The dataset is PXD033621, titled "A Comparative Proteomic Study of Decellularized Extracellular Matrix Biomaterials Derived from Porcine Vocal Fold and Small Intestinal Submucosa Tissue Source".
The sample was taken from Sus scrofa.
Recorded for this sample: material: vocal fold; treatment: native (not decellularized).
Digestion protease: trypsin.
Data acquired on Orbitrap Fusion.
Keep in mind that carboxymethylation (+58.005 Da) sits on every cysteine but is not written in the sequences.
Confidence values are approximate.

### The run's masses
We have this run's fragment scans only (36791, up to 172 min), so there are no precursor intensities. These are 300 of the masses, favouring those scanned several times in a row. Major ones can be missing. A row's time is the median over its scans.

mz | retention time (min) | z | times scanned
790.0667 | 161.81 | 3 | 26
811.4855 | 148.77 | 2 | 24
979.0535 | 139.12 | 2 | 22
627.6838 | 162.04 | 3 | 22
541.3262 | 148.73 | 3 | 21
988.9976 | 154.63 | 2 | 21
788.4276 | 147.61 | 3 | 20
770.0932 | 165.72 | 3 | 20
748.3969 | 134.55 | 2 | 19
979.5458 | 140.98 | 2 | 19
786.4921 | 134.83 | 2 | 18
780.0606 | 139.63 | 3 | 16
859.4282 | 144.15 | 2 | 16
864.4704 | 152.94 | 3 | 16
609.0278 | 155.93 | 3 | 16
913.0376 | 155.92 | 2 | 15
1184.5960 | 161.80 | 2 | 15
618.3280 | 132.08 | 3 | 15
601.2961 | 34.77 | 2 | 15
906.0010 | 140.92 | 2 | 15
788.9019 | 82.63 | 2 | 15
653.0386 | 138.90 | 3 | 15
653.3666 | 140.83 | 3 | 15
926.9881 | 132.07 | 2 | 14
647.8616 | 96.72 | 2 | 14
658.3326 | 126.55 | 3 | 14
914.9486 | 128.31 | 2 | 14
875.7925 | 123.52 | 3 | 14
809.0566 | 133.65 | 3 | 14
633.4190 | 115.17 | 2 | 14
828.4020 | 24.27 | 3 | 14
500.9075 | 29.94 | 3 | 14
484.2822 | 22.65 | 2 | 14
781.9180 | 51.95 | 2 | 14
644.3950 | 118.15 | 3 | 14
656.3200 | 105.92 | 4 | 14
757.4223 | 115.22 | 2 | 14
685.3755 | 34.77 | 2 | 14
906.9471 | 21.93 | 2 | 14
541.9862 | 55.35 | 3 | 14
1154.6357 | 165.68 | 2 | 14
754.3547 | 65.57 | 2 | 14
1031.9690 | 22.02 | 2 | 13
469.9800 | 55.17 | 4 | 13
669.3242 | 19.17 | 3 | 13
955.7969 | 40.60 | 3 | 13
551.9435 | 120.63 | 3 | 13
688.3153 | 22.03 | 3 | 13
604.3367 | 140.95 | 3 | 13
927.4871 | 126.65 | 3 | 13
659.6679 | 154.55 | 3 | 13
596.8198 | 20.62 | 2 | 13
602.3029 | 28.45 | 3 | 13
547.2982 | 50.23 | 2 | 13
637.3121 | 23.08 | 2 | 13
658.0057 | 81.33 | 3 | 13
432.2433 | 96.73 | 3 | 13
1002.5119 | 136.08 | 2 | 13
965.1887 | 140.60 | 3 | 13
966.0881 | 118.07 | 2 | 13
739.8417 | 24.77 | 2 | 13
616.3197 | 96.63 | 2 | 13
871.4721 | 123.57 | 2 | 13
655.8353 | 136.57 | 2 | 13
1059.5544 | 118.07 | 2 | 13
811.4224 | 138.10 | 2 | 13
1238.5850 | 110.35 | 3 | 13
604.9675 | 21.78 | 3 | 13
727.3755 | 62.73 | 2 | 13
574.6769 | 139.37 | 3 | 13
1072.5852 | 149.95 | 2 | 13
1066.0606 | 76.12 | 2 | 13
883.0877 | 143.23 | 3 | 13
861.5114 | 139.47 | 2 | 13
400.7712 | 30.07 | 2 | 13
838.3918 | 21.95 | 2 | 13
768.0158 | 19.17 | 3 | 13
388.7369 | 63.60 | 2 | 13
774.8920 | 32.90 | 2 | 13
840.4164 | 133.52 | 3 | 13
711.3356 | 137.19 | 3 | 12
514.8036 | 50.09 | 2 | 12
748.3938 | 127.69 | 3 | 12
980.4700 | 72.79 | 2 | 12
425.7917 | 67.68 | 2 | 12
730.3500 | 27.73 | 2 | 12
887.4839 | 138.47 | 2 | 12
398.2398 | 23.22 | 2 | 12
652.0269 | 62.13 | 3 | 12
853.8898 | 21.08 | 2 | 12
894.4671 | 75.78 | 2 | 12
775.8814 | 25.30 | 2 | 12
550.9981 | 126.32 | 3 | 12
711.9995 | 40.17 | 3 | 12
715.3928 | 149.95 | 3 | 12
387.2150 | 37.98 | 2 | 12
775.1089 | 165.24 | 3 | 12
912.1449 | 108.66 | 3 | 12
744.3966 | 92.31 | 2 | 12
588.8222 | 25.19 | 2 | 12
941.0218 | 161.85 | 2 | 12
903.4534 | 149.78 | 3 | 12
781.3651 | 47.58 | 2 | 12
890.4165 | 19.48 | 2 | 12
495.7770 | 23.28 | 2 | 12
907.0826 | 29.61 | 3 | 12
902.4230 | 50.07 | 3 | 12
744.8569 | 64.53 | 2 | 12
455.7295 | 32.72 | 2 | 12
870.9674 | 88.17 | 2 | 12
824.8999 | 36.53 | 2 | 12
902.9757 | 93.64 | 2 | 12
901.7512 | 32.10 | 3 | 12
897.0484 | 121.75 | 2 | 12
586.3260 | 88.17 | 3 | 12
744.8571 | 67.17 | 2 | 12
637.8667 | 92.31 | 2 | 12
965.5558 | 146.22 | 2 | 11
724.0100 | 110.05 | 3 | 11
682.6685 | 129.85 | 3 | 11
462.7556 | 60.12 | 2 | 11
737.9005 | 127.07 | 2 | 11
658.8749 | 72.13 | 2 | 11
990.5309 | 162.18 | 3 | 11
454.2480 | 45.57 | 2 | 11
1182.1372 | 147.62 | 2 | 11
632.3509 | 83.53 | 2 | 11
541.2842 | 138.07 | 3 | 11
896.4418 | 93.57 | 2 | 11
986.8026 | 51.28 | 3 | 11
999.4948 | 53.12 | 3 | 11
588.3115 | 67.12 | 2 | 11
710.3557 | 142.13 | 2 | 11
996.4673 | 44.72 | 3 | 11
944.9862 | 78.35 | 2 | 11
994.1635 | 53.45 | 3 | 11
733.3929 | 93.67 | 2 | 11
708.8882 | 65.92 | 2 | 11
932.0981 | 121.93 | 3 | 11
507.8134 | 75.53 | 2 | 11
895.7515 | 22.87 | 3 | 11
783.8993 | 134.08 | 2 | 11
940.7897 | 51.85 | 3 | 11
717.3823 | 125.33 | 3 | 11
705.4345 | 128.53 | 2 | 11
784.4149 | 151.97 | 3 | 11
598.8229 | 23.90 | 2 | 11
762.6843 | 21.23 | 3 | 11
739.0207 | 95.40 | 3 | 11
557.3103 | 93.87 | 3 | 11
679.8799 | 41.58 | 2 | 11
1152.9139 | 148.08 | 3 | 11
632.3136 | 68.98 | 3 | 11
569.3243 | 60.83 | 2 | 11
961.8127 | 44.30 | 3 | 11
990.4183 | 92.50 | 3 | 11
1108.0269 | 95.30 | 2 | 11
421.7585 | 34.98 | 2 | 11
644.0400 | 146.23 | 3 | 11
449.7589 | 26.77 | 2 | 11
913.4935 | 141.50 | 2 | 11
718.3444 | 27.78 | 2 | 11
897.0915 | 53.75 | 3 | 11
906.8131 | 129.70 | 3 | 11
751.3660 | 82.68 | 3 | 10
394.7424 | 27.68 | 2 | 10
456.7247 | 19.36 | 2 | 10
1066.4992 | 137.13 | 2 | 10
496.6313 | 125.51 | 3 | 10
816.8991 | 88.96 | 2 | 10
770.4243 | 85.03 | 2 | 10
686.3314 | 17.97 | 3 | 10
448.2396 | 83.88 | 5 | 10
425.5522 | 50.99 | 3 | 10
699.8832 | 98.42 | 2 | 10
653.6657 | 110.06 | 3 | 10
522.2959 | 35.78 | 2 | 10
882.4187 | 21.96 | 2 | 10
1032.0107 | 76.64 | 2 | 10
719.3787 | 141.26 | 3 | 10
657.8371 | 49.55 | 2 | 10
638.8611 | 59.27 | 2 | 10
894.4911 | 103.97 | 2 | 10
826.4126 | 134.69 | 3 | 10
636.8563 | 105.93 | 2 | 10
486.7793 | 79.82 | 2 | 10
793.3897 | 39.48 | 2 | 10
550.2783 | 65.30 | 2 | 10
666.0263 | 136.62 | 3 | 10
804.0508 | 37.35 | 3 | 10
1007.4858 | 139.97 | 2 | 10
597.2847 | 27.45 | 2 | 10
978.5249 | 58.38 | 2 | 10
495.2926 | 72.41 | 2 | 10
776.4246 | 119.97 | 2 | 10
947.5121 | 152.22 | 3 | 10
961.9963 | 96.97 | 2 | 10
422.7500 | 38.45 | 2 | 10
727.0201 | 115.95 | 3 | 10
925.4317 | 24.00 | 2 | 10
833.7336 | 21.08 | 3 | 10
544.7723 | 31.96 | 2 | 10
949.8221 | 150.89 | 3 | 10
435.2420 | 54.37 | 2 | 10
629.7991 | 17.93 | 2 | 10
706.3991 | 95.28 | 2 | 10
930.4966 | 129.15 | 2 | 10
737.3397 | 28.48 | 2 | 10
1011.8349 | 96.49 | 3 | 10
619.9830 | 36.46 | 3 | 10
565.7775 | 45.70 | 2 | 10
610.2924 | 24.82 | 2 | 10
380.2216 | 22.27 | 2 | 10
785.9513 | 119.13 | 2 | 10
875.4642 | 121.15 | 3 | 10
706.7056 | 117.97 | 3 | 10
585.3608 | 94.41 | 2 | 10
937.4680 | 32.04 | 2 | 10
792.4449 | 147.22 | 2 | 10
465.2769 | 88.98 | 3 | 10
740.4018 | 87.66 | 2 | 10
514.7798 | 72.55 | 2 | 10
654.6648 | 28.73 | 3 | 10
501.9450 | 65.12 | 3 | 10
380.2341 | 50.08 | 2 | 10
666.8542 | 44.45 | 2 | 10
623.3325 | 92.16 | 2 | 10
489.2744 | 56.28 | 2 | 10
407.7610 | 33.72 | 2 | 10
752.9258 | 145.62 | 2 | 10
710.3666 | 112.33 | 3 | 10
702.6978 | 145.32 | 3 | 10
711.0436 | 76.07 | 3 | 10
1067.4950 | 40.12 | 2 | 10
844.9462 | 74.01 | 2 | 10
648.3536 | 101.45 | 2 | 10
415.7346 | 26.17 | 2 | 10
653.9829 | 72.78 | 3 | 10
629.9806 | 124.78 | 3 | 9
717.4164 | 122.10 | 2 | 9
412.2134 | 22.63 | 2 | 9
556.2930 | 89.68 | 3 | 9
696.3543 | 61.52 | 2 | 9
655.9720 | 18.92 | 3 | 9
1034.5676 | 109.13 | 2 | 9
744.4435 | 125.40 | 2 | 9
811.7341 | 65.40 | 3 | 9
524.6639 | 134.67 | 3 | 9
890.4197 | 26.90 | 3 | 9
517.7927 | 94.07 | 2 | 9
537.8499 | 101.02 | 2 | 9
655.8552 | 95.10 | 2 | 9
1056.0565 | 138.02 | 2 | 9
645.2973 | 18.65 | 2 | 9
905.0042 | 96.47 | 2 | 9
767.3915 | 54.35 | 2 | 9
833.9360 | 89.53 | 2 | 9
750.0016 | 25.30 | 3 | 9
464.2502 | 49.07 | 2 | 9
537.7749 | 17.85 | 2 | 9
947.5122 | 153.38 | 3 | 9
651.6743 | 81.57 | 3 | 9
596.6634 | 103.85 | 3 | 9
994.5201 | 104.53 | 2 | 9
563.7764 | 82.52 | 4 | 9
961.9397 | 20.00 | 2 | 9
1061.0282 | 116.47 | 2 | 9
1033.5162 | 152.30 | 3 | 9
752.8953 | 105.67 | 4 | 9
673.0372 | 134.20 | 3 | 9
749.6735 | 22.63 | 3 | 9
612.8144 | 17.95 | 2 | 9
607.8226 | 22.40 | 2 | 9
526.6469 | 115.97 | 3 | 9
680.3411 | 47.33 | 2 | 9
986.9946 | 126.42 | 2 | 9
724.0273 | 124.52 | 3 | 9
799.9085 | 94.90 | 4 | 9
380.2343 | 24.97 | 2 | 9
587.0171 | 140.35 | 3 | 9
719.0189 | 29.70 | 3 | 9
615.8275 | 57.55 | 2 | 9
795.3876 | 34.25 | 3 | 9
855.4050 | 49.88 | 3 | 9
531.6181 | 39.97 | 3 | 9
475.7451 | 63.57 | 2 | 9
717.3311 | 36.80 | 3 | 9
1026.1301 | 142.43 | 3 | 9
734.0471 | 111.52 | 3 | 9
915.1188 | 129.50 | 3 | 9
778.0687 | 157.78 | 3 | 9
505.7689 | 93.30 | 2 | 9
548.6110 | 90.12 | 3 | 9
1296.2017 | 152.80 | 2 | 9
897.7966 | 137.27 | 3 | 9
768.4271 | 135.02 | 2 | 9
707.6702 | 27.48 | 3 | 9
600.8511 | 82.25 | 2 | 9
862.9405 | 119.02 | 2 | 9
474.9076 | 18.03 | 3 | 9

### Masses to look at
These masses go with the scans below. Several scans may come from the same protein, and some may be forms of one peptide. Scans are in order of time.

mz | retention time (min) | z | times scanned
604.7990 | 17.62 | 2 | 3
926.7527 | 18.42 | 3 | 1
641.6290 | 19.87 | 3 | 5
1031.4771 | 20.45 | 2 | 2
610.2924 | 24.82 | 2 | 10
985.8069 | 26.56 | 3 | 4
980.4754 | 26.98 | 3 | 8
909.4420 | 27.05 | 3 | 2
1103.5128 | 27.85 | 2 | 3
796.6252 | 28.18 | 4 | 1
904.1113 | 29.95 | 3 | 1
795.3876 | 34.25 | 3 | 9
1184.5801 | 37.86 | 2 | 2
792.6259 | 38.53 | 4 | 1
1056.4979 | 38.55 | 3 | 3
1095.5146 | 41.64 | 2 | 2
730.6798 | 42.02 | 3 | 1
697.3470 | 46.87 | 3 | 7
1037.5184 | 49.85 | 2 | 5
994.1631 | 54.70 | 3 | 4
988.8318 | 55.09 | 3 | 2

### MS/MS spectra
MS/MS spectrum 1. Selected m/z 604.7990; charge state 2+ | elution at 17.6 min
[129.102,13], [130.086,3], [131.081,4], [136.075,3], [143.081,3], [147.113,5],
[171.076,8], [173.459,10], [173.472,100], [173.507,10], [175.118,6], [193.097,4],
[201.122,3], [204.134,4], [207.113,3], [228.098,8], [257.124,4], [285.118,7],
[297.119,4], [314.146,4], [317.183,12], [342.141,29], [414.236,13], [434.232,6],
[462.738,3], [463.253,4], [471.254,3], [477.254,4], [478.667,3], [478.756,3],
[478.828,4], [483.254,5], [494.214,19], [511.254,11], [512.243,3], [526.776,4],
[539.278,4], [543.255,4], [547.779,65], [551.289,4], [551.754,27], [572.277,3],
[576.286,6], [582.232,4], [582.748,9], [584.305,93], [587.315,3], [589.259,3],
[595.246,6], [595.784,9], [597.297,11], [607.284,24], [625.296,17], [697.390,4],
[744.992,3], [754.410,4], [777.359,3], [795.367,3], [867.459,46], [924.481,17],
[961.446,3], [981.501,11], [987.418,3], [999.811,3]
Suggested sequence: GGP(ox)GGP(ox)GLP(ox)GPP(ox)GK [0.75]
Marked peaks:
* 129.102 = y1-H2O
* 130.086 = y1-NH3
* 143.081 = int. GP(ox)-CO
* 147.113 = y1
* 171.076 = int. GP(ox)
* 204.134 = y2
* 228.098 = b3
* 257.124 = a4
* 285.118 = b4
* 314.146 = a5
* 317.183 = y3
* 342.141 = b5
* 414.236 = y4
* 434.232 = y9(2+)
* 462.738 = y10(2+)
* 471.254 = y5
* 511.254 = int. P(ox)GGP(ox)GL
* 547.779 = y12(2+)
* 576.286 = y13(2+)
* 584.305 = y6
* 597.297 = a8
* 607.284 = b8-H2O
* 625.296 = b8
* 697.390 = y7
* 754.410 = y8
* 777.359 = b10-H2O
* 795.367 = b10
* 867.459 = y9
* 924.481 = y10
* 981.501 = y11

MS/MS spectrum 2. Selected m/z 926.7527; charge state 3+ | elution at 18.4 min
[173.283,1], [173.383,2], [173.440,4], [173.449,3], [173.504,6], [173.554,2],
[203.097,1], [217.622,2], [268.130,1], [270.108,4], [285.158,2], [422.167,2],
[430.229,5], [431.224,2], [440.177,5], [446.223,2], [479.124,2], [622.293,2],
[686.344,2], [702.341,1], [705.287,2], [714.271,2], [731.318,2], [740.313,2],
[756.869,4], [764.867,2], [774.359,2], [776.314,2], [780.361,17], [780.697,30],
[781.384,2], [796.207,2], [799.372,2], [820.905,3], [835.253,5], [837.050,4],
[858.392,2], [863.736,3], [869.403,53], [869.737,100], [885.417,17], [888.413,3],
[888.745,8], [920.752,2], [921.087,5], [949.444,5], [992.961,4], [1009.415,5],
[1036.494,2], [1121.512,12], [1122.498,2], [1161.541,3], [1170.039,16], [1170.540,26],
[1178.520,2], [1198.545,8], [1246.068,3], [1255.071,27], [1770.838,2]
Suggested sequence: DGPP(ox)GPP(ox)GSSGAP(ox)GSP(ox)GVSGP(ox)KGDAGQPGEK [0.35]; else DGPP(ox)GPP(ox)GSSGAP(ox)GSP(ox)GVSGPKGDAGQP(ox)GEK [0.05]
Marked peaks, taking the likeliest candidate:
* 268.130 = int. GPP(ox)
* 270.108 = b3
* 422.167 = b5-H2O
* 430.229 = y4
* 440.177 = b5
* 622.293 = y13(2+)
* 686.344 = y7
* 756.869 = y16(2+)
* 776.314 = b9-H2O
* 837.050 = y28(3+)
* 858.392 = y9
* 869.403 = y29(3+)
* 869.737 = y29(3+) M+1
* 885.417 = y19(2+)
* 888.413 = y30(3+)
* 888.745 = y30(3+) M+1
* 920.752 = parent-H2O(3+)
* 921.087 = parent-H2O(3+) M+1
* 949.444 = y21(2+)
* 992.961 = y22(2+)
* 1009.415 = b12
* 1121.512 = y25(2+)
* 1170.039 = y26(2+)
* 1170.540 = y26(2+) M+1
* 1198.545 = y27(2+)
* 1246.068 = y28-H2O(2+)
* 1255.071 = y28(2+)

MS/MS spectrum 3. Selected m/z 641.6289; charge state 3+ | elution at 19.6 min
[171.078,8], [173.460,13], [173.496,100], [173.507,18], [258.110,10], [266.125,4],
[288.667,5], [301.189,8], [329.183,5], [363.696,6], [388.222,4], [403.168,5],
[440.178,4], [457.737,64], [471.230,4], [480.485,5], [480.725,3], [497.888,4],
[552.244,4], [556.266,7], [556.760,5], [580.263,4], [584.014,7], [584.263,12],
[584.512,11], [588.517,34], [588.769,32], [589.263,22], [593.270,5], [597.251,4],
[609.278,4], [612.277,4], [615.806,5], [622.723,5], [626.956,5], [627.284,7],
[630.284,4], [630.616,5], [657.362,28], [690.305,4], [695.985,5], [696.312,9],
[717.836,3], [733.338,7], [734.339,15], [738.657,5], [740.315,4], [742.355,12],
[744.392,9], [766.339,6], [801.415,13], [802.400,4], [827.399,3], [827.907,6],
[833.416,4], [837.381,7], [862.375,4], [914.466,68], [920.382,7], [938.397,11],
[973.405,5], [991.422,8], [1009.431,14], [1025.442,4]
Suggested sequence: DGPP(ox)GPP(ox)GSSGAP(ox)GSP(ox)GVSGPK [0.35]
Marked peaks:
* 258.110 = int. P(ox)GS
* 301.189 = y3
* 329.183 = y7(2+)
* 363.696 = y8-H2O(2+)
* 388.222 = y4
* 440.178 = b5
* 457.737 = y10(2+)
* 657.362 = y7
* 742.355 = y17(2+)
* 744.392 = y8
* 801.415 = y9
* 827.399 = y19(2+)
* 827.907 = y19(2+) M+1
* 914.466 = y10
* 920.382 = b11-H2O
* 938.397 = b11
* 991.422 = b12-H2O
* 1009.431 = b12

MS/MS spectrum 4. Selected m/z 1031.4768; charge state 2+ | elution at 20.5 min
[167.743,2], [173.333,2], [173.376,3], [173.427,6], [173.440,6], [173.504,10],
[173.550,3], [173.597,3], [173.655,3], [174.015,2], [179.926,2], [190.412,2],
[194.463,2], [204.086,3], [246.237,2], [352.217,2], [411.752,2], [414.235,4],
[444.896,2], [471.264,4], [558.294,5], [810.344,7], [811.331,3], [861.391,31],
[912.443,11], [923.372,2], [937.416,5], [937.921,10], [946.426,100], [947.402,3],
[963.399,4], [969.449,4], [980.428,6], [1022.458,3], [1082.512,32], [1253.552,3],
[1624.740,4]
Suggested sequence: GLP(ox)GPP(ox)GSNGNP(ox)GPP(ox)GSSGPP(ox)GK [0.35]
Marked peaks:
* 414.235 = y4
* 471.264 = y5
* 558.294 = y6
* 861.391 = y19(2+)
* 912.443 = y10
* 937.416 = y21-H2O(2+)
* 937.921 = y21-NH3(2+)
* 946.426 = y21(2+)
* 963.399 = b11-NH3
* 969.449 = y11
* 980.428 = b11
* 1022.458 = parent-H2O(2+)
* 1082.512 = y12
* 1253.552 = y14
* 1624.740 = y18

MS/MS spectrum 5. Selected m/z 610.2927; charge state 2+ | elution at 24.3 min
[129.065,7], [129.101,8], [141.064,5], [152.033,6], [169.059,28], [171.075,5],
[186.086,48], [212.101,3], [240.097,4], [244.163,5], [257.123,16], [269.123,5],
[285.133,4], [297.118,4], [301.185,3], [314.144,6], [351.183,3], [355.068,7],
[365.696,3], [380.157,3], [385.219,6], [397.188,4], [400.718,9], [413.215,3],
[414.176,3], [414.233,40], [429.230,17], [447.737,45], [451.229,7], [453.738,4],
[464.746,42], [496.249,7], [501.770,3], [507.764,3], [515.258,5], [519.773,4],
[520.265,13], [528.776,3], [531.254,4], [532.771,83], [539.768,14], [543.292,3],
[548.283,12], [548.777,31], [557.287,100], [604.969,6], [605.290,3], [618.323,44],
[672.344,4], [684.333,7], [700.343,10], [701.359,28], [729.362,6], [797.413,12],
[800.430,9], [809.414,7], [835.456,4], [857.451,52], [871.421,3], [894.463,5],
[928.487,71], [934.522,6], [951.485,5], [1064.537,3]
Suggested sequence: GQP(ox)GVM(ox)GFP(ox)GPK [0.40]
Marked peaks:
* 129.101 = y1-H2O
* 169.059 = b2-NH3
* 186.086 = b2
* 244.163 = y2
* 301.185 = y3
* 414.233 = y4
* 618.323 = y6
* 701.359 = y7-CH4SO
* 857.451 = y9-CH4SO

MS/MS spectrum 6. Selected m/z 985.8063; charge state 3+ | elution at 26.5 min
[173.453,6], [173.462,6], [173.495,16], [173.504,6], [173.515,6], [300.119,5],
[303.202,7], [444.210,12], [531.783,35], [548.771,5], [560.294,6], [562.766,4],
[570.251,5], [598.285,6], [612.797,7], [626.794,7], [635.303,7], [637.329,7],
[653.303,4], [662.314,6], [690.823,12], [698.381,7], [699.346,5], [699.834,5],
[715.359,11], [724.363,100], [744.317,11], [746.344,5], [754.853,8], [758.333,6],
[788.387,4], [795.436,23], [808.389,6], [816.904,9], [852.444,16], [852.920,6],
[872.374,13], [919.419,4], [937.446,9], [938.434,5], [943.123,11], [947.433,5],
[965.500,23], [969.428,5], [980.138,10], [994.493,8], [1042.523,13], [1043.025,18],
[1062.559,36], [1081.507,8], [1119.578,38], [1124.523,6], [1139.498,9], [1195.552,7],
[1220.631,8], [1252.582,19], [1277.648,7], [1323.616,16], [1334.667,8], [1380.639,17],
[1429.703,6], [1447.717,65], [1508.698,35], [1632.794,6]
Suggested sequence: GAP(ox)GEKGEGGP(ox)P(ox)GIAGQP(ox)GGTGPP(ox)GPP(ox)GPQGVK [0.60]
Marked peaks:
* 300.119 = int. P(ox)GE
* 303.202 = y3
* 444.210 = int. EKGE
* 531.783 = y11(2+)
* 560.294 = y12(2+)
* 570.251 = b13(2+)
* 626.794 = b14(2+)
* 653.303 = b15-H2O(2+)
* 662.314 = b15(2+)
* 690.823 = b16(2+)
* 698.381 = y7
* 715.359 = y16-H2O(2+)
* 724.363 = y16(2+)
* 746.344 = b17-NH3(2+)
* 754.853 = b17(2+)
* 788.387 = y17(2+)
* 795.436 = y8
* 808.389 = y18-NH3(2+)
* 816.904 = y18(2+)
* 938.434 = b22-H2O(2+)
* 943.123 = y31(3+)
* 947.433 = b22(2+)
* 965.500 = y10
* 969.428 = b11
* 980.138 = parent-NH3(3+)
* 1062.559 = y11
* 1119.578 = y12
* 1139.498 = b13
* 1220.631 = y13
* 1252.582 = b14
* 1277.648 = y14
* 1323.616 = b15
* 1334.667 = y15
* 1380.639 = b16
* 1429.703 = y16-H2O
* 1447.717 = y16
* 1508.698 = b17
* 1632.794 = y18

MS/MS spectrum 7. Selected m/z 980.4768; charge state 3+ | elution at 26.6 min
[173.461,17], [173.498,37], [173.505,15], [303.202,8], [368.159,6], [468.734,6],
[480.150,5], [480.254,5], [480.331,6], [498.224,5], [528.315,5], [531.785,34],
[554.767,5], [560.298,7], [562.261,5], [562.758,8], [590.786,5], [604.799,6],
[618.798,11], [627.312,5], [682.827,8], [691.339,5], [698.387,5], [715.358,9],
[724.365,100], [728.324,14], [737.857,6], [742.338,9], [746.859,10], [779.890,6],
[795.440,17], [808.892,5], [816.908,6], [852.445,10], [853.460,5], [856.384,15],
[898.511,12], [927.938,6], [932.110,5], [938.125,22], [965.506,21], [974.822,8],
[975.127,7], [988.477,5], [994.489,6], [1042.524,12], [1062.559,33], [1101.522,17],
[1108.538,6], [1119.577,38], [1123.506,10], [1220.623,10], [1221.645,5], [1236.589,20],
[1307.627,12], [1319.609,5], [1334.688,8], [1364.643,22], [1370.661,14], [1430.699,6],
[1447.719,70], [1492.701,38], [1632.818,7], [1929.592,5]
Suggested sequence: GAP(ox)GEKGEGGPP(ox)GIAGQP(ox)GGTGPP(ox)GPP(ox)GPQGVK [0.70]
Marked peaks:
* 303.202 = y3
* 528.315 = y5
* 531.785 = y11(2+)
* 560.298 = y12(2+)
* 562.261 = b13(2+)
* 618.798 = b14(2+)
* 682.827 = b16(2+)
* 698.387 = y7
* 715.358 = y16-H2O(2+)
* 724.365 = y16(2+)
* 737.857 = b17-H2O(2+)
* 742.338 = b8
* 746.859 = b17(2+)
* 779.890 = y17-NH3(2+)
* 795.440 = y8
* 816.908 = y18(2+)
* 856.384 = b10
* 965.506 = y10
* 1042.524 = y23(2+)
* 1062.559 = y11
* 1119.577 = y12
* 1123.506 = b13
* 1220.623 = y13
* 1236.589 = b14
* 1307.627 = b15
* 1334.688 = y15
* 1364.643 = b16
* 1430.699 = y16-NH3
* 1447.719 = y16
* 1492.701 = b17
* 1632.818 = y18

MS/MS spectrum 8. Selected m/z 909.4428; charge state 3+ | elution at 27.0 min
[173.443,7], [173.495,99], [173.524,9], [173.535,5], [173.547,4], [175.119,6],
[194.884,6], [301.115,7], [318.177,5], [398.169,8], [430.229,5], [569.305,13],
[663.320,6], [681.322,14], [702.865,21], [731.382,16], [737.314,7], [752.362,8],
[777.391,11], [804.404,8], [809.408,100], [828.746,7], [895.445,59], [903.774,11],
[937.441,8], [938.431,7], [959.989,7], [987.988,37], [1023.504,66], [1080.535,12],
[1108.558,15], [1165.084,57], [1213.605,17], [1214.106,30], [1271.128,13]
Suggested sequence: GEGGPP(ox)GIAGQP(ox)GGTGPP(ox)GPP(ox)GPQGVKGER [0.30]
Marked peaks:
* 175.119 = y1
* 301.115 = b4
* 398.169 = b5
* 569.305 = y11(2+)
* 681.322 = b8
* 702.865 = y14(2+)
* 731.382 = y15(2+)
* 752.362 = b9
* 895.445 = y19(2+)
* 903.774 = parent-NH3(3+)
* 937.441 = b11
* 987.988 = y21(2+)
* 1023.504 = y22(2+)
* 1108.558 = y24(2+)
* 1165.084 = y25(2+)
* 1213.605 = y26(2+)
* 1214.106 = y26(2+) M+1

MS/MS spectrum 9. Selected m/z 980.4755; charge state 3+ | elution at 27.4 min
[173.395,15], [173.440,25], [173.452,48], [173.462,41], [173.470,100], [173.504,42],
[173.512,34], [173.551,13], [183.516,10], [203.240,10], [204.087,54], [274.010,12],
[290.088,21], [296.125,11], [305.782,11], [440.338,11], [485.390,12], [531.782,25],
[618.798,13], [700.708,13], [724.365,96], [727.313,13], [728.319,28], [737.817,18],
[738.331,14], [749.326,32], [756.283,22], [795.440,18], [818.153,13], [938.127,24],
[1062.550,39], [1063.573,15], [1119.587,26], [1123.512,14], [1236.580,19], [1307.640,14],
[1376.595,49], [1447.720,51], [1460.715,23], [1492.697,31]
Suggested sequence: GAP(ox)GEKGEGGPP(ox)GIAGQP(ox)GGTGPP(ox)GPP(ox)GPQGVK [0.30]
Marked peaks:
* 531.782 = y11(2+)
* 618.798 = b14(2+)
* 724.365 = y16(2+)
* 738.331 = b17-NH3(2+)
* 795.440 = y8
* 1062.550 = y11
* 1119.587 = y12
* 1123.512 = b13
* 1236.580 = b14
* 1307.640 = b15
* 1447.720 = y16
* 1492.697 = b17

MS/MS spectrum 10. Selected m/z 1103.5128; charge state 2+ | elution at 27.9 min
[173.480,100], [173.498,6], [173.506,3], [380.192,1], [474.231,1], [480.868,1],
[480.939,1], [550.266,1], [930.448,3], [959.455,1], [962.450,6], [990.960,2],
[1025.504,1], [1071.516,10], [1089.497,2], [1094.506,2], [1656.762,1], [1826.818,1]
Suggested sequence: GPAGPP(ox)GPP(ox)GAAGTP(ox)GLQGM(ox)P(ox)GER [0.35]
Marked peaks:
* 380.192 = b5
* 474.231 = y4
* 550.266 = b7
* 930.448 = y20-CH4SO(2+)
* 959.455 = b12
* 962.450 = y20(2+)
* 990.960 = y21(2+)
* 1025.504 = y10-CH4SO
* 1071.516 = parent-CH4SO(2+)
* 1089.497 = y10
* 1094.506 = parent-H2O(2+)
* 1656.762 = y17
* 1826.818 = y19

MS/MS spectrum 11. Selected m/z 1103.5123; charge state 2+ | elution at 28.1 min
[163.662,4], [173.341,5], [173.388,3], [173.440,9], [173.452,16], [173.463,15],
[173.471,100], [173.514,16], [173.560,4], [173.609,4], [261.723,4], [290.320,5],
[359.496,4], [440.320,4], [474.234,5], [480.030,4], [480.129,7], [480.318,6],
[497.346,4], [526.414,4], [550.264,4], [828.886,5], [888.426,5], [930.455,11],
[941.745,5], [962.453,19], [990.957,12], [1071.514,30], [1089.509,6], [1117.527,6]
Suggested sequence: GPAGPP(ox)GPP(ox)GAAGTP(ox)GLQGM(ox)P(ox)GER [0.35]
Marked peaks:
* 474.234 = y4
* 550.264 = b7
* 828.886 = y17(2+)
* 888.426 = b11
* 930.455 = y20-CH4SO(2+)
* 962.453 = y20(2+)
* 990.957 = y21(2+)
* 1071.514 = parent-CH4SO(2+)
* 1089.509 = y10
* 1117.527 = b14

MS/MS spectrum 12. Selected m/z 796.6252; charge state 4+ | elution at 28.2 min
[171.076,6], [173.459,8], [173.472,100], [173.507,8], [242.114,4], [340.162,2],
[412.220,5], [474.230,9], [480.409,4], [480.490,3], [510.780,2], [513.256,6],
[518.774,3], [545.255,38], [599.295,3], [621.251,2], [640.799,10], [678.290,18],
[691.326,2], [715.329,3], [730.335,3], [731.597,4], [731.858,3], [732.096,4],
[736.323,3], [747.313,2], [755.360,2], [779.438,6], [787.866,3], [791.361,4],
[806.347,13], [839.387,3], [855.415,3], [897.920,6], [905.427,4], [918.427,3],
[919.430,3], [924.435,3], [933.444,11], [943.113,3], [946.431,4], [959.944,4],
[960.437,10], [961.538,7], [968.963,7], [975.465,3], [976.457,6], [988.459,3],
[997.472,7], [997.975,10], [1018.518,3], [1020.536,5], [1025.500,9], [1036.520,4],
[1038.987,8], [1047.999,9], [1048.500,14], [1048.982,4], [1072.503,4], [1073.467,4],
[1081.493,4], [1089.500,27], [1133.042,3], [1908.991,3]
Suggested sequence: GGAGPP(ox)GPEGGKGPAGP(ox)P(ox)GPPGAAGTP(ox)GLQGM(ox)P(ox)GER [0.10]; else GGAGPP(ox)GPEGGKGPAGP(ox)PGPP(ox)GAAGTP(ox)GLQGM(ox)P(ox)GER [0.10]; else GGAGPP(ox)GPEGGKGP(ox)AGPP(ox)GPPGAAGTP(ox)GLQGM(ox)P(ox)GER [0.10]; else GGAGPP(ox)GPEGGKGP(ox)AGPPGPP(ox)GAAGTP(ox)GLQGM(ox)P(ox)GER [0.10]
Marked peaks, taking the likeliest candidate:
* 171.076 = int. P(ox)G
* 242.114 = int. AGP(ox)
* 340.162 = b5
* 412.220 = int. P(ox)GLQ
* 474.230 = y4
* 513.256 = y10-CH4SO(2+)
* 545.255 = y10(2+)
* 678.290 = y6
* 715.329 = y15-NH3(2+)
* 736.323 = b9
* 806.347 = y7
* 897.920 = b22(2+)
* 919.430 = y8
* 924.435 = b23-H2O(2+)
* 933.444 = b23(2+)
* 968.963 = b24(2+)
* 976.457 = y9
* 988.459 = b25-H2O(2+)
* 997.472 = b25(2+)
* 997.975 = b25(2+) M+1
* 1025.500 = y10-CH4SO
* 1038.987 = b26-H2O(2+)
* 1047.999 = b26(2+)
* 1048.500 = b26(2+) M+1
* 1089.500 = y10
* 1133.042 = b28(2+)

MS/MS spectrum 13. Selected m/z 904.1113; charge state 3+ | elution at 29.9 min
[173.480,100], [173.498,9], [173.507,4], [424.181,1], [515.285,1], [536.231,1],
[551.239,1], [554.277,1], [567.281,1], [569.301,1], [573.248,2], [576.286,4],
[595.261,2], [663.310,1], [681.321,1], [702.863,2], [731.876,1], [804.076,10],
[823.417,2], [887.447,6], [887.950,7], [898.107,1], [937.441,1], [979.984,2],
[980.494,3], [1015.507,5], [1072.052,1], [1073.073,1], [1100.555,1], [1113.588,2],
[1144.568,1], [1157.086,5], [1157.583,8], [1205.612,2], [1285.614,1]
Suggested sequence: GEGGPP(ox)GIAGQPGGTGPP(ox)GPP(ox)GPQGVKGER [0.30]
Marked peaks:
* 569.301 = y11(2+)
* 663.310 = b8-H2O
* 681.321 = b8
* 702.863 = y14(2+)
* 887.447 = y19(2+)
* 887.950 = y19(2+) M+1
* 898.107 = parent-H2O(3+)
* 937.441 = b11
* 979.984 = y21(2+)
* 980.494 = y21(2+) M+1
* 1015.507 = y22(2+)
* 1072.052 = y23(2+)
* 1100.555 = y24(2+)
* 1157.086 = y25(2+)
* 1157.583 = y25(2+) M+1
* 1205.612 = y26(2+)

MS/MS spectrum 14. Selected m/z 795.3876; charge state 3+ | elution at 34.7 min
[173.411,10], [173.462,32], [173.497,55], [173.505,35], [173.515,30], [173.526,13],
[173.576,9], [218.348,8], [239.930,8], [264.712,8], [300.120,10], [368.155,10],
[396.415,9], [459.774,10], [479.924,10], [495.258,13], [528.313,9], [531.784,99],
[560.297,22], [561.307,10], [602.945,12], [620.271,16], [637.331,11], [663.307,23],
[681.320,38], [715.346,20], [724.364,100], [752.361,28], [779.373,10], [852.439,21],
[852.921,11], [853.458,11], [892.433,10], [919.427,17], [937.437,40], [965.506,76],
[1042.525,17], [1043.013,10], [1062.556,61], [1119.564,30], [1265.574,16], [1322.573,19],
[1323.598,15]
Suggested sequence: GEGGPP(ox)GIAGQP(ox)GGTGPP(ox)GPP(ox)GPQGVK [0.30]
Marked peaks:
* 528.313 = y5
* 531.784 = y11(2+)
* 560.297 = y12(2+)
* 663.307 = b8-H2O
* 681.320 = b8
* 724.364 = y16(2+)
* 752.361 = b9
* 919.427 = b11-H2O
* 937.437 = b11
* 965.506 = y10
* 1042.525 = y23(2+)
* 1062.556 = y11
* 1119.564 = y12
* 1265.574 = b15

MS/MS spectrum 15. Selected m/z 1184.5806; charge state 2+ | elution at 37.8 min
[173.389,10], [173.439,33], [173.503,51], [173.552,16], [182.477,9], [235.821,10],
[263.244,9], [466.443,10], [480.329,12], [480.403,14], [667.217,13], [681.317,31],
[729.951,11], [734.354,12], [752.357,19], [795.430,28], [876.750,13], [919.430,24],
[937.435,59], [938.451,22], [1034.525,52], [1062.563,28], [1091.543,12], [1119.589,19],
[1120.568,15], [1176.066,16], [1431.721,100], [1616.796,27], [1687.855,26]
Suggested sequence: GEGGPP(ox)GIAGQPGGTGPP(ox)GPP(ox)GPQGVK [0.30]
Marked peaks:
* 681.317 = b8
* 734.354 = b9-H2O
* 752.357 = b9
* 795.430 = y8
* 919.430 = b11-H2O
* 937.435 = b11
* 1034.525 = y23(2+)
* 1062.563 = y11
* 1091.543 = y25(2+)
* 1119.589 = y12
* 1176.066 = parent-NH3(2+)
* 1431.721 = y16
* 1616.796 = y18
* 1687.855 = y19

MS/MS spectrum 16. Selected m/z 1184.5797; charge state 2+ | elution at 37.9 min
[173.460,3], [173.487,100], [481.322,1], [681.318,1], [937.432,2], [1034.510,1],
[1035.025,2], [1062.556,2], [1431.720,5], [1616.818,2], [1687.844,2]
Suggested sequence: GEGGPP(ox)GIAGQPGGTGPP(ox)GPP(ox)GPQGVK [0.25]
Marked peaks:
* 681.318 = b8
* 937.432 = b11
* 1034.510 = b12
* 1062.556 = y11
* 1431.720 = y16
* 1616.818 = y18
* 1687.844 = y19

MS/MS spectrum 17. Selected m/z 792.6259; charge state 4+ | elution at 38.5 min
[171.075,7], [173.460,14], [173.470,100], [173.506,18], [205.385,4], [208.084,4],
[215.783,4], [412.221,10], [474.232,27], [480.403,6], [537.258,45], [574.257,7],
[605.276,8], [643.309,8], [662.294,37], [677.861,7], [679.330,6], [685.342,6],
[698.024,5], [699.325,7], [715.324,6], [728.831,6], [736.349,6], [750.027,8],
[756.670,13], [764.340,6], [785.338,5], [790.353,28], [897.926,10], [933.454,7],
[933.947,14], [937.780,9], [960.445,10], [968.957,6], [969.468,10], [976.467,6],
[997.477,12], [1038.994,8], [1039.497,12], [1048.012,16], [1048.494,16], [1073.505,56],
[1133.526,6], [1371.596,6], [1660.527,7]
Suggested sequence: GGAGPP(ox)GPEGGKGPAGPP(ox)GPP(ox)GAAGTP(ox)GLQGMP(ox)GER [0.30]
Marked peaks:
* 171.075 = int. P(ox)G
* 412.221 = int. P(ox)GLQ
* 474.232 = y4
* 537.258 = y10(2+)
* 605.276 = y5
* 662.294 = y6
* 679.330 = b17(2+)
* 790.353 = y7
* 897.926 = b22(2+)
* 933.454 = b23(2+)
* 933.947 = b23(2+) M+1
* 960.445 = y9
* 968.957 = b24(2+)
* 997.477 = b25(2+)
* 1038.994 = b26-H2O(2+)
* 1039.497 = b26-NH3(2+)
* 1048.012 = b26(2+)
* 1073.505 = y10

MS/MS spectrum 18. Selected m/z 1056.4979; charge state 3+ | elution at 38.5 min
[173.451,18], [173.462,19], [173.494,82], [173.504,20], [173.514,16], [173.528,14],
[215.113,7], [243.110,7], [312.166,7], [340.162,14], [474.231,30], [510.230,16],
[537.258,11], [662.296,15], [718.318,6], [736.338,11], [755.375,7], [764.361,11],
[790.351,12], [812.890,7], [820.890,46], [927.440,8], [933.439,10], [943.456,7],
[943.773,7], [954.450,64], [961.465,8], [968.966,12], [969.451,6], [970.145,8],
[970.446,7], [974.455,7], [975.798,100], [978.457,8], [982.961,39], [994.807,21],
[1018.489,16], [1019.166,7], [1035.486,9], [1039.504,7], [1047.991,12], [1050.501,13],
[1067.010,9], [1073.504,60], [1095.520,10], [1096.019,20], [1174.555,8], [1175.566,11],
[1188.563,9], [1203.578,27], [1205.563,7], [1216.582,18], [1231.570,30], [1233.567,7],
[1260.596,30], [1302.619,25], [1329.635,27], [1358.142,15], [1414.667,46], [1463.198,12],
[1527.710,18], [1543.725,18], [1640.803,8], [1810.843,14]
Suggested sequence: GGAGPP(ox)GPEGGKGPAGPP(ox)GPP(ox)GAAGTP(ox)GLQGMP(ox)GER [0.75]
Marked peaks:
* 215.113 = a4
* 243.110 = b4
* 312.166 = a5
* 340.162 = b5
* 474.231 = y4
* 510.230 = b7
* 537.258 = y10(2+)
* 662.296 = y6
* 718.318 = b9-H2O
* 736.338 = b9
* 764.361 = b19(2+)
* 790.351 = y7
* 812.890 = b20(2+)
* 820.890 = y17(2+)
* 933.439 = b23(2+)
* 954.450 = y20(2+)
* 968.966 = b24(2+)
* 974.455 = y21-NH3(2+)
* 978.457 = b12
* 982.961 = y21(2+)
* 994.807 = y33(3+)
* 1018.489 = y22(2+)
* 1035.486 = b13
* 1047.991 = b26(2+)
* 1050.501 = parent-H2O(3+)
* 1067.010 = y23(2+)
* 1073.504 = y10
* 1095.520 = y24(2+)
* 1096.019 = b27-NH3(2+)
* 1174.555 = y11
* 1175.566 = y11 M+1
* 1203.578 = b15
* 1216.582 = y27(2+)
* 1231.570 = y12
* 1260.596 = b16
* 1302.619 = y13
* 1329.635 = y29(2+)
* 1358.142 = y30(2+)
* 1414.667 = y31(2+)
* 1463.198 = y32(2+)
* 1527.710 = b19
* 1543.725 = y16
* 1810.843 = y19

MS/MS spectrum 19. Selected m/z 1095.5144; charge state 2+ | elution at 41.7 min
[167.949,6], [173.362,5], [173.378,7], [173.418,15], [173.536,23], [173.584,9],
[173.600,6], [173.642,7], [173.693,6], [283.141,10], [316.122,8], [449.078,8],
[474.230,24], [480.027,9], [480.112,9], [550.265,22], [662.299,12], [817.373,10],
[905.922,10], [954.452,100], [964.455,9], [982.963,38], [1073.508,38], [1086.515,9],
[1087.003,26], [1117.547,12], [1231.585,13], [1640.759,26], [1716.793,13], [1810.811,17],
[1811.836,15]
Suggested sequence: GPAGPP(ox)GPP(ox)GAAGTP(ox)GLQGMP(ox)GER [0.35]
Marked peaks:
* 283.141 = b4
* 474.230 = y4
* 550.265 = b7
* 662.299 = y6
* 817.373 = b10
* 905.922 = y19(2+)
* 954.452 = y20(2+)
* 982.963 = y21(2+)
* 1073.508 = y10
* 1086.515 = parent-H2O(2+)
* 1087.003 = parent-NH3(2+)
* 1117.547 = b14
* 1231.585 = y12
* 1640.759 = y17
* 1716.793 = b20
* 1810.811 = y19
* 1811.836 = b21-H2O

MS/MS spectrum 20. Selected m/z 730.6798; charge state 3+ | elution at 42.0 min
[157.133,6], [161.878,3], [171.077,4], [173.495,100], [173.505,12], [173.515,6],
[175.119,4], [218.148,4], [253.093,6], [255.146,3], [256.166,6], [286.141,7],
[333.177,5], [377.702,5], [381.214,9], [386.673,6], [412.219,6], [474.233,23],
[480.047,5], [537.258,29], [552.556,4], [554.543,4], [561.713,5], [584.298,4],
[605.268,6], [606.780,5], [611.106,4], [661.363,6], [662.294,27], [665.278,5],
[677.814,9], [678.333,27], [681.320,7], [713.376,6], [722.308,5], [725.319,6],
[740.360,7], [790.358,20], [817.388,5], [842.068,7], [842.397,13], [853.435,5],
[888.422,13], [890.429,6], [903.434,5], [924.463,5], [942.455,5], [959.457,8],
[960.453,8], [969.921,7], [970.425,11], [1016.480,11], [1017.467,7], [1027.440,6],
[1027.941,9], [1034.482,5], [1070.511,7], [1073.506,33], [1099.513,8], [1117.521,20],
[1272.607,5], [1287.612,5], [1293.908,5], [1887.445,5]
Suggested sequence: GPAGPP(ox)GPP(ox)GAAGTP(ox)GLQGMP(ox)GER [0.35]; else GP(ox)AGPP(ox)GPPGAAGTP(ox)GLQGMP(ox)GER [0.15]; else GP(ox)AGPPGPP(ox)GAAGTP(ox)GLQGMP(ox)GER [0.15]
Marked peaks, taking the likeliest candidate:
* 171.077 = int. P(ox)G
* 175.119 = y1
* 386.673 = y7-H2O(2+)
* 412.219 = int. P(ox)GLQ
* 474.233 = y4
* 537.258 = y10(2+)
* 605.268 = y5
* 662.294 = y6
* 678.333 = y14-H2O(2+)
* 790.358 = y7
* 817.388 = b10
* 888.422 = b11
* 903.434 = y8
* 942.455 = y9-H2O
* 959.457 = b12
* 960.453 = y9
* 1016.480 = b13
* 1073.506 = y10
* 1099.513 = b14-H2O
* 1117.521 = b14
* 1287.612 = b16

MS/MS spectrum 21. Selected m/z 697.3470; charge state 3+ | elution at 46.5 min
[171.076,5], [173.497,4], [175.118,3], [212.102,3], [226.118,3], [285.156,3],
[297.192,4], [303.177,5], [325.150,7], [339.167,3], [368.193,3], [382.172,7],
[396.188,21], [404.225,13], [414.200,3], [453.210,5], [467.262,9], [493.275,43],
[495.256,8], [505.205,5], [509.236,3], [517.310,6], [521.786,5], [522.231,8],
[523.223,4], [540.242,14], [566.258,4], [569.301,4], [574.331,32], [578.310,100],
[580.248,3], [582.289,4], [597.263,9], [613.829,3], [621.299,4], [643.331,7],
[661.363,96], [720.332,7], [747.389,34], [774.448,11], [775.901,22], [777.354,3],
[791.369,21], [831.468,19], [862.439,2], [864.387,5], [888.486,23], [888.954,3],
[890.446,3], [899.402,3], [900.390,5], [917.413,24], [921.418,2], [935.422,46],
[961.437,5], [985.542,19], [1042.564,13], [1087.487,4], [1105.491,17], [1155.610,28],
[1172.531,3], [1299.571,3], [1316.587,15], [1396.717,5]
Suggested sequence: GSP(ox)GPQGPP(ox)GAP(ox)GPGGISGITGAR [0.60]
Marked peaks:
* 171.076 = int. P(ox)G
* 175.118 = y1
* 212.102 = int. GPG
* 226.118 = int. PQ
* 303.177 = y3
* 325.150 = int. GPP(ox)G
* 339.167 = int. PP(ox)GA
* 382.172 = int. P(ox)GPGG
* 396.188 = int. P(ox)GPQ
* 404.225 = y4
* 453.210 = int. P(ox)GPQG
* 493.275 = y11(2+)
* 495.256 = int. P(ox)GPGGI
* 509.236 = int. PP(ox)GAP(ox)G
* 517.310 = y5
* 521.786 = y12(2+)
* 522.231 = b6-H2O
* 540.242 = b6
* 569.301 = y13-H2O(2+)
* 574.331 = y6
* 578.310 = y13(2+)
* 597.263 = b7
* 613.829 = y14(2+)
* 661.363 = y7
* 747.389 = y17(2+)
* 774.448 = y8
* 775.901 = y18(2+)
* 831.468 = y9
* 864.387 = b10
* 888.486 = y10
* 917.413 = b11-H2O
* 935.422 = b11
* 985.542 = y11
* 1042.564 = y12
* 1087.487 = b13-H2O
* 1105.491 = b13
* 1155.610 = y13
* 1299.571 = b16-NH3
* 1316.587 = b16
* 1396.717 = y16

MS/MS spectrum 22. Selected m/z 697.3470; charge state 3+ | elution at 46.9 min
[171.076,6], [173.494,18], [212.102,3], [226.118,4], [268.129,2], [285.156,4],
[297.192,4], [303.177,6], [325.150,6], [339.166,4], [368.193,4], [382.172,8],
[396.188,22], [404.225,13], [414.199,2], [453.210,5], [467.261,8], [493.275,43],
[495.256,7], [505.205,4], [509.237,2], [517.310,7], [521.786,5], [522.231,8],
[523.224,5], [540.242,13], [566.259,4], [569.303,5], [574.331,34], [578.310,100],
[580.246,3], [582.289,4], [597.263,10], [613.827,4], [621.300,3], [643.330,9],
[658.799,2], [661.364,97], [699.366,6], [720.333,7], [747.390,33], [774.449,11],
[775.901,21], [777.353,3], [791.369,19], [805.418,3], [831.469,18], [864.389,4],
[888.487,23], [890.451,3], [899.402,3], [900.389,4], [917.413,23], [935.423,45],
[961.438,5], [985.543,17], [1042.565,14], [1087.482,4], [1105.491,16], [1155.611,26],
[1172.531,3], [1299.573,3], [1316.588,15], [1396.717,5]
Suggested sequence: GSP(ox)GPQGPP(ox)GAP(ox)GPGGISGITGAR [0.70]
Marked peaks:
* 171.076 = int. P(ox)G
* 212.102 = int. GPG
* 226.118 = int. PQ
* 268.129 = int. P(ox)GP
* 303.177 = y3
* 325.150 = int. GPP(ox)G
* 339.166 = int. PP(ox)GA
* 382.172 = int. P(ox)GPGG
* 396.188 = int. P(ox)GPQ
* 404.225 = y4
* 453.210 = int. P(ox)GPQG
* 493.275 = y11(2+)
* 495.256 = int. P(ox)GPGGI
* 509.237 = int. PP(ox)GAP(ox)G
* 517.310 = y5
* 521.786 = y12(2+)
* 522.231 = b6-H2O
* 540.242 = b6
* 569.303 = y13-H2O(2+)
* 574.331 = y6
* 578.310 = y13(2+)
* 597.263 = b7
* 613.827 = y14(2+)
* 661.364 = y7
* 747.390 = y17(2+)
* 774.449 = y8
* 775.901 = y18(2+)
* 831.469 = y9
* 864.389 = b10
* 888.487 = y10
* 917.413 = b11-H2O
* 935.423 = b11
* 985.543 = y11
* 1042.565 = y12
* 1087.482 = b13-H2O
* 1105.491 = b13
* 1155.611 = y13
* 1299.573 = b16-NH3
* 1316.588 = b16
* 1396.717 = y16

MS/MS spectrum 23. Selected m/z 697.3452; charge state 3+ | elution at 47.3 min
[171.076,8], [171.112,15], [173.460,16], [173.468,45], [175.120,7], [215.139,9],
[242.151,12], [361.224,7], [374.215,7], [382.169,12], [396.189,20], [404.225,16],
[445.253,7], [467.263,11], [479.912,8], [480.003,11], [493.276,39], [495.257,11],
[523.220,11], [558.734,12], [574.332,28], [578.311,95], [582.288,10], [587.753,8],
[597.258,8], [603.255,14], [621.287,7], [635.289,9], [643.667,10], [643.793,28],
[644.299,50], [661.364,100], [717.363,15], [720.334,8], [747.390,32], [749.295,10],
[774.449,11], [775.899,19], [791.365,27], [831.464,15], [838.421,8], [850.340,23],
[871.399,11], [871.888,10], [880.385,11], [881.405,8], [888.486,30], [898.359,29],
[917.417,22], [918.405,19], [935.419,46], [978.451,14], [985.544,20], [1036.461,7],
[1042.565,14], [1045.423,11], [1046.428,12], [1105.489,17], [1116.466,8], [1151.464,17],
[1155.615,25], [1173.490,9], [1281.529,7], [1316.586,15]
Suggested sequence: GSP(ox)GPQGPP(ox)GAP(ox)GPGGISGITGAR [0.65]
Marked peaks:
* 171.076 = int. P(ox)G
* 171.112 = int. GI
* 175.120 = y1
* 215.139 = int. IT
* 396.189 = int. P(ox)GPQ
* 404.225 = y4
* 493.276 = y11(2+)
* 495.257 = int. P(ox)GPGGI
* 523.220 = b6-NH3
* 574.332 = y6
* 578.311 = y13(2+)
* 597.258 = b7
* 661.364 = y7
* 747.390 = y17(2+)
* 774.449 = y8
* 775.899 = y18(2+)
* 831.464 = y9
* 888.486 = y10
* 917.417 = b11-H2O
* 918.405 = b11-NH3
* 935.419 = b11
* 985.544 = y11
* 1042.565 = y12
* 1105.489 = b13
* 1155.615 = y13
* 1316.586 = b16

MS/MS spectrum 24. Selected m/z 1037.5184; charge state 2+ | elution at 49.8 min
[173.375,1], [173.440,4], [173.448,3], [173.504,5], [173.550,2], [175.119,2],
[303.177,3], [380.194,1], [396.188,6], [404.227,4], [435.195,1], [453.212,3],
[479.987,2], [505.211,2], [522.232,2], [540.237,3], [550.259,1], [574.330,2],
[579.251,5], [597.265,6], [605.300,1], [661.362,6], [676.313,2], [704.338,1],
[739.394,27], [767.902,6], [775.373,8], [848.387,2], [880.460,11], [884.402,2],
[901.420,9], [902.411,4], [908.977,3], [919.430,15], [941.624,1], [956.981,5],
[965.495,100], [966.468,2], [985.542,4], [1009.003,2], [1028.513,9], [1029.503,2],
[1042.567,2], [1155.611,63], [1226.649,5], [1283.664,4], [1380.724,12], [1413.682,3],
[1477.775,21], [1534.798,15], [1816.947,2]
Suggested sequence: GSP(ox)GPQGPPGAP(ox)GPGGISGITGAR [0.90]
Marked peaks:
* 175.119 = y1
* 303.177 = y3
* 380.194 = int. PQGP
* 396.188 = int. P(ox)GPQ
* 404.227 = y4
* 453.212 = int. P(ox)GPQG
* 522.232 = b6-H2O
* 540.237 = b6
* 550.259 = int. P(ox)GPQGP
* 574.330 = y6
* 579.251 = b7-H2O
* 597.265 = b7
* 661.362 = y7
* 676.313 = b8-H2O
* 739.394 = y17(2+)
* 767.902 = y18(2+)
* 848.387 = b10
* 880.460 = y20(2+)
* 901.420 = b11-H2O
* 902.411 = b11-NH3
* 908.977 = y21(2+)
* 919.430 = b11
* 956.981 = y22-NH3(2+)
* 965.495 = y22(2+)
* 985.542 = y11
* 1009.003 = y23(2+)
* 1028.513 = parent-H2O(2+)
* 1042.567 = y12
* 1155.611 = y13
* 1226.649 = y14
* 1283.664 = y15
* 1380.724 = y16
* 1413.682 = b17
* 1477.775 = y17
* 1534.798 = y18
* 1816.947 = y21

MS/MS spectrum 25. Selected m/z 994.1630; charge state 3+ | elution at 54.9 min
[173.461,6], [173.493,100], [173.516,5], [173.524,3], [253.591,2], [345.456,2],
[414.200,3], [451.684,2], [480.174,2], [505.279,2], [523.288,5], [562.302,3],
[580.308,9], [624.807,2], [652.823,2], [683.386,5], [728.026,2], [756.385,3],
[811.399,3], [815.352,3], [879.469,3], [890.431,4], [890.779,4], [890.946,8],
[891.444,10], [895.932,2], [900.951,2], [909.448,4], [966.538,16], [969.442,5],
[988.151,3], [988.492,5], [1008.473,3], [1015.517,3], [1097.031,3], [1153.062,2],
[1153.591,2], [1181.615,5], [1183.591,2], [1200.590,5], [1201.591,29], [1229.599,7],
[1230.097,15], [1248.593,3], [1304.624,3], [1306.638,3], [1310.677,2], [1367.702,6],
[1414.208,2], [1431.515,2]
Suggested sequence: GPTGPIGPP(ox)GPAGQP(ox)GDKGESGAP(ox)GLP(ox)GIAGPR [0.30]
Marked peaks:
* 414.200 = int. P(ox)GDK
* 505.279 = b6-H2O
* 523.288 = b6
* 562.302 = b7-H2O
* 580.308 = b7
* 683.386 = y7
* 890.946 = y19(2+)
* 891.444 = y19(2+) M+1
* 966.538 = y10
* 988.151 = parent-H2O(3+)
* 988.492 = parent-NH3(3+)
* 1015.517 = b12
* 1181.615 = y13
* 1183.591 = b14-NH3
* 1200.590 = b14
* 1229.599 = y27(2+)
* 1230.097 = y27(2+) M+1
* 1310.677 = y14
* 1367.702 = y15

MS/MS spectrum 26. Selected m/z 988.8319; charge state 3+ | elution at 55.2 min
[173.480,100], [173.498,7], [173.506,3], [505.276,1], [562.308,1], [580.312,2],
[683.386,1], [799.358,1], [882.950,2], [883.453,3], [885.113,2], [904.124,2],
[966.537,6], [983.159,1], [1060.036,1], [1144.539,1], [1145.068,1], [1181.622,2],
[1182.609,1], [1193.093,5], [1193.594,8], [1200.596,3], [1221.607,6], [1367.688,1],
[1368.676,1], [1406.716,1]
Suggested sequence: GPTGPIGPP(ox)GPAGQPGDKGESGAP(ox)GLP(ox)GIAGPR [0.30]
Marked peaks:
* 505.276 = b6-H2O
* 562.308 = b7-H2O
* 580.312 = b7
* 683.386 = y7
* 882.950 = y19(2+)
* 883.453 = y19(2+) M+1
* 966.537 = y10
* 983.159 = parent-NH3(3+)
* 1181.622 = y13
* 1182.609 = b14-H2O
* 1193.093 = y26(2+)
* 1193.594 = y26(2+) M+1
* 1200.596 = b14
* 1221.607 = y27(2+)
* 1367.688 = y15

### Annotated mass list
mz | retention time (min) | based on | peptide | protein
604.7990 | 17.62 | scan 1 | GGP(ox)GGP(ox)GLP(ox)GPP(ox)GK (uncertain) | COL3A1, if the peptide is right
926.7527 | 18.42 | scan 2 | DGPP(ox)GPP(ox)GSSGAP(ox)GSP(ox)GVSGP(ox)KGDAGQPGEK (only a guess) | COL3A1, if the peptide is right
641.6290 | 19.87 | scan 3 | DGPP(ox)GPP(ox)GSSGAP(ox)GSP(ox)GVSGPK (only a guess) | COL3A1, if the peptide is right
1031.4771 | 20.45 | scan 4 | GLP(ox)GPP(ox)GSNGNP(ox)GPP(ox)GSSGPP(ox)GK (only a guess) | COL3A1, if the peptide is right
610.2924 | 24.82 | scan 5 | GQP(ox)GVM(ox)GFP(ox)GPK (only a guess) | COL3A1, if the peptide is right
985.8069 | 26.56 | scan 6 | GAP(ox)GEKGEGGP(ox)P(ox)GIAGQP(ox)GGTGPP(ox)GPP(ox)GPQGVK (uncertain) | COL3A1, if the peptide is right
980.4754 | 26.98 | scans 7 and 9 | GAP(ox)GEKGEGGPP(ox)GIAGQP(ox)GGTGPP(ox)GPP(ox)GPQGVK (uncertain) | COL3A1, if the peptide is right
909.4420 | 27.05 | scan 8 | GEGGPP(ox)GIAGQP(ox)GGTGPP(ox)GPP(ox)GPQGVKGER (only a guess) | COL3A1, if the peptide is right
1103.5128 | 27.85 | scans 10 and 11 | GPAGPP(ox)GPP(ox)GAAGTP(ox)GLQGM(ox)P(ox)GER (only a guess) | COL3A1, if the peptide is right
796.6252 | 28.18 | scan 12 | GGAGPP(ox)GPEGGKGPAGP(ox)P(ox)GPPGAAGTP(ox)GLQGM(ox)P(ox)GER (only a guess) | COL3A1, if the peptide is right
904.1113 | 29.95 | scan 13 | GEGGPP(ox)GIAGQPGGTGPP(ox)GPP(ox)GPQGVKGER (only a guess) | COL3A1, if the peptide is right
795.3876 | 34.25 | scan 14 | GEGGPP(ox)GIAGQP(ox)GGTGPP(ox)GPP(ox)GPQGVK (only a guess) | COL3A1, if the peptide is right
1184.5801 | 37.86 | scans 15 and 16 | GEGGPP(ox)GIAGQPGGTGPP(ox)GPP(ox)GPQGVK (only a guess) | COL3A1, if the peptide is right
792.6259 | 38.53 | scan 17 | GGAGPP(ox)GPEGGKGPAGPP(ox)GPP(ox)GAAGTP(ox)GLQGMP(ox)GER (only a guess) | COL3A1, if the peptide is right
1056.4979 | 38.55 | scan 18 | GGAGPP(ox)GPEGGKGPAGPP(ox)GPP(ox)GAAGTP(ox)GLQGMP(ox)GER (uncertain) | COL3A1, if the peptide is right
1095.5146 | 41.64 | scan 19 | GPAGPP(ox)GPP(ox)GAAGTP(ox)GLQGMP(ox)GER (only a guess) | COL3A1, if the peptide is right
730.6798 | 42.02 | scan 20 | GPAGPP(ox)GPP(ox)GAAGTP(ox)GLQGMP(ox)GER (only a guess) | COL3A1, if the peptide is right
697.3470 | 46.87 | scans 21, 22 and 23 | GSP(ox)GPQGPP(ox)GAP(ox)GPGGISGITGAR (uncertain) | COL3A1, if the peptide is right
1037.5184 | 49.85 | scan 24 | GSP(ox)GPQGPPGAP(ox)GPGGISGITGAR | COL3A1
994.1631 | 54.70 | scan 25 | GPTGPIGPP(ox)GPAGQP(ox)GDKGESGAP(ox)GLP(ox)GIAGPR (only a guess) | COL3A1, if the peptide is right
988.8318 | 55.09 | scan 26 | GPTGPIGPP(ox)GPAGQPGDKGESGAP(ox)GLP(ox)GIAGPR (only a guess) | COL3A1, if the peptide is right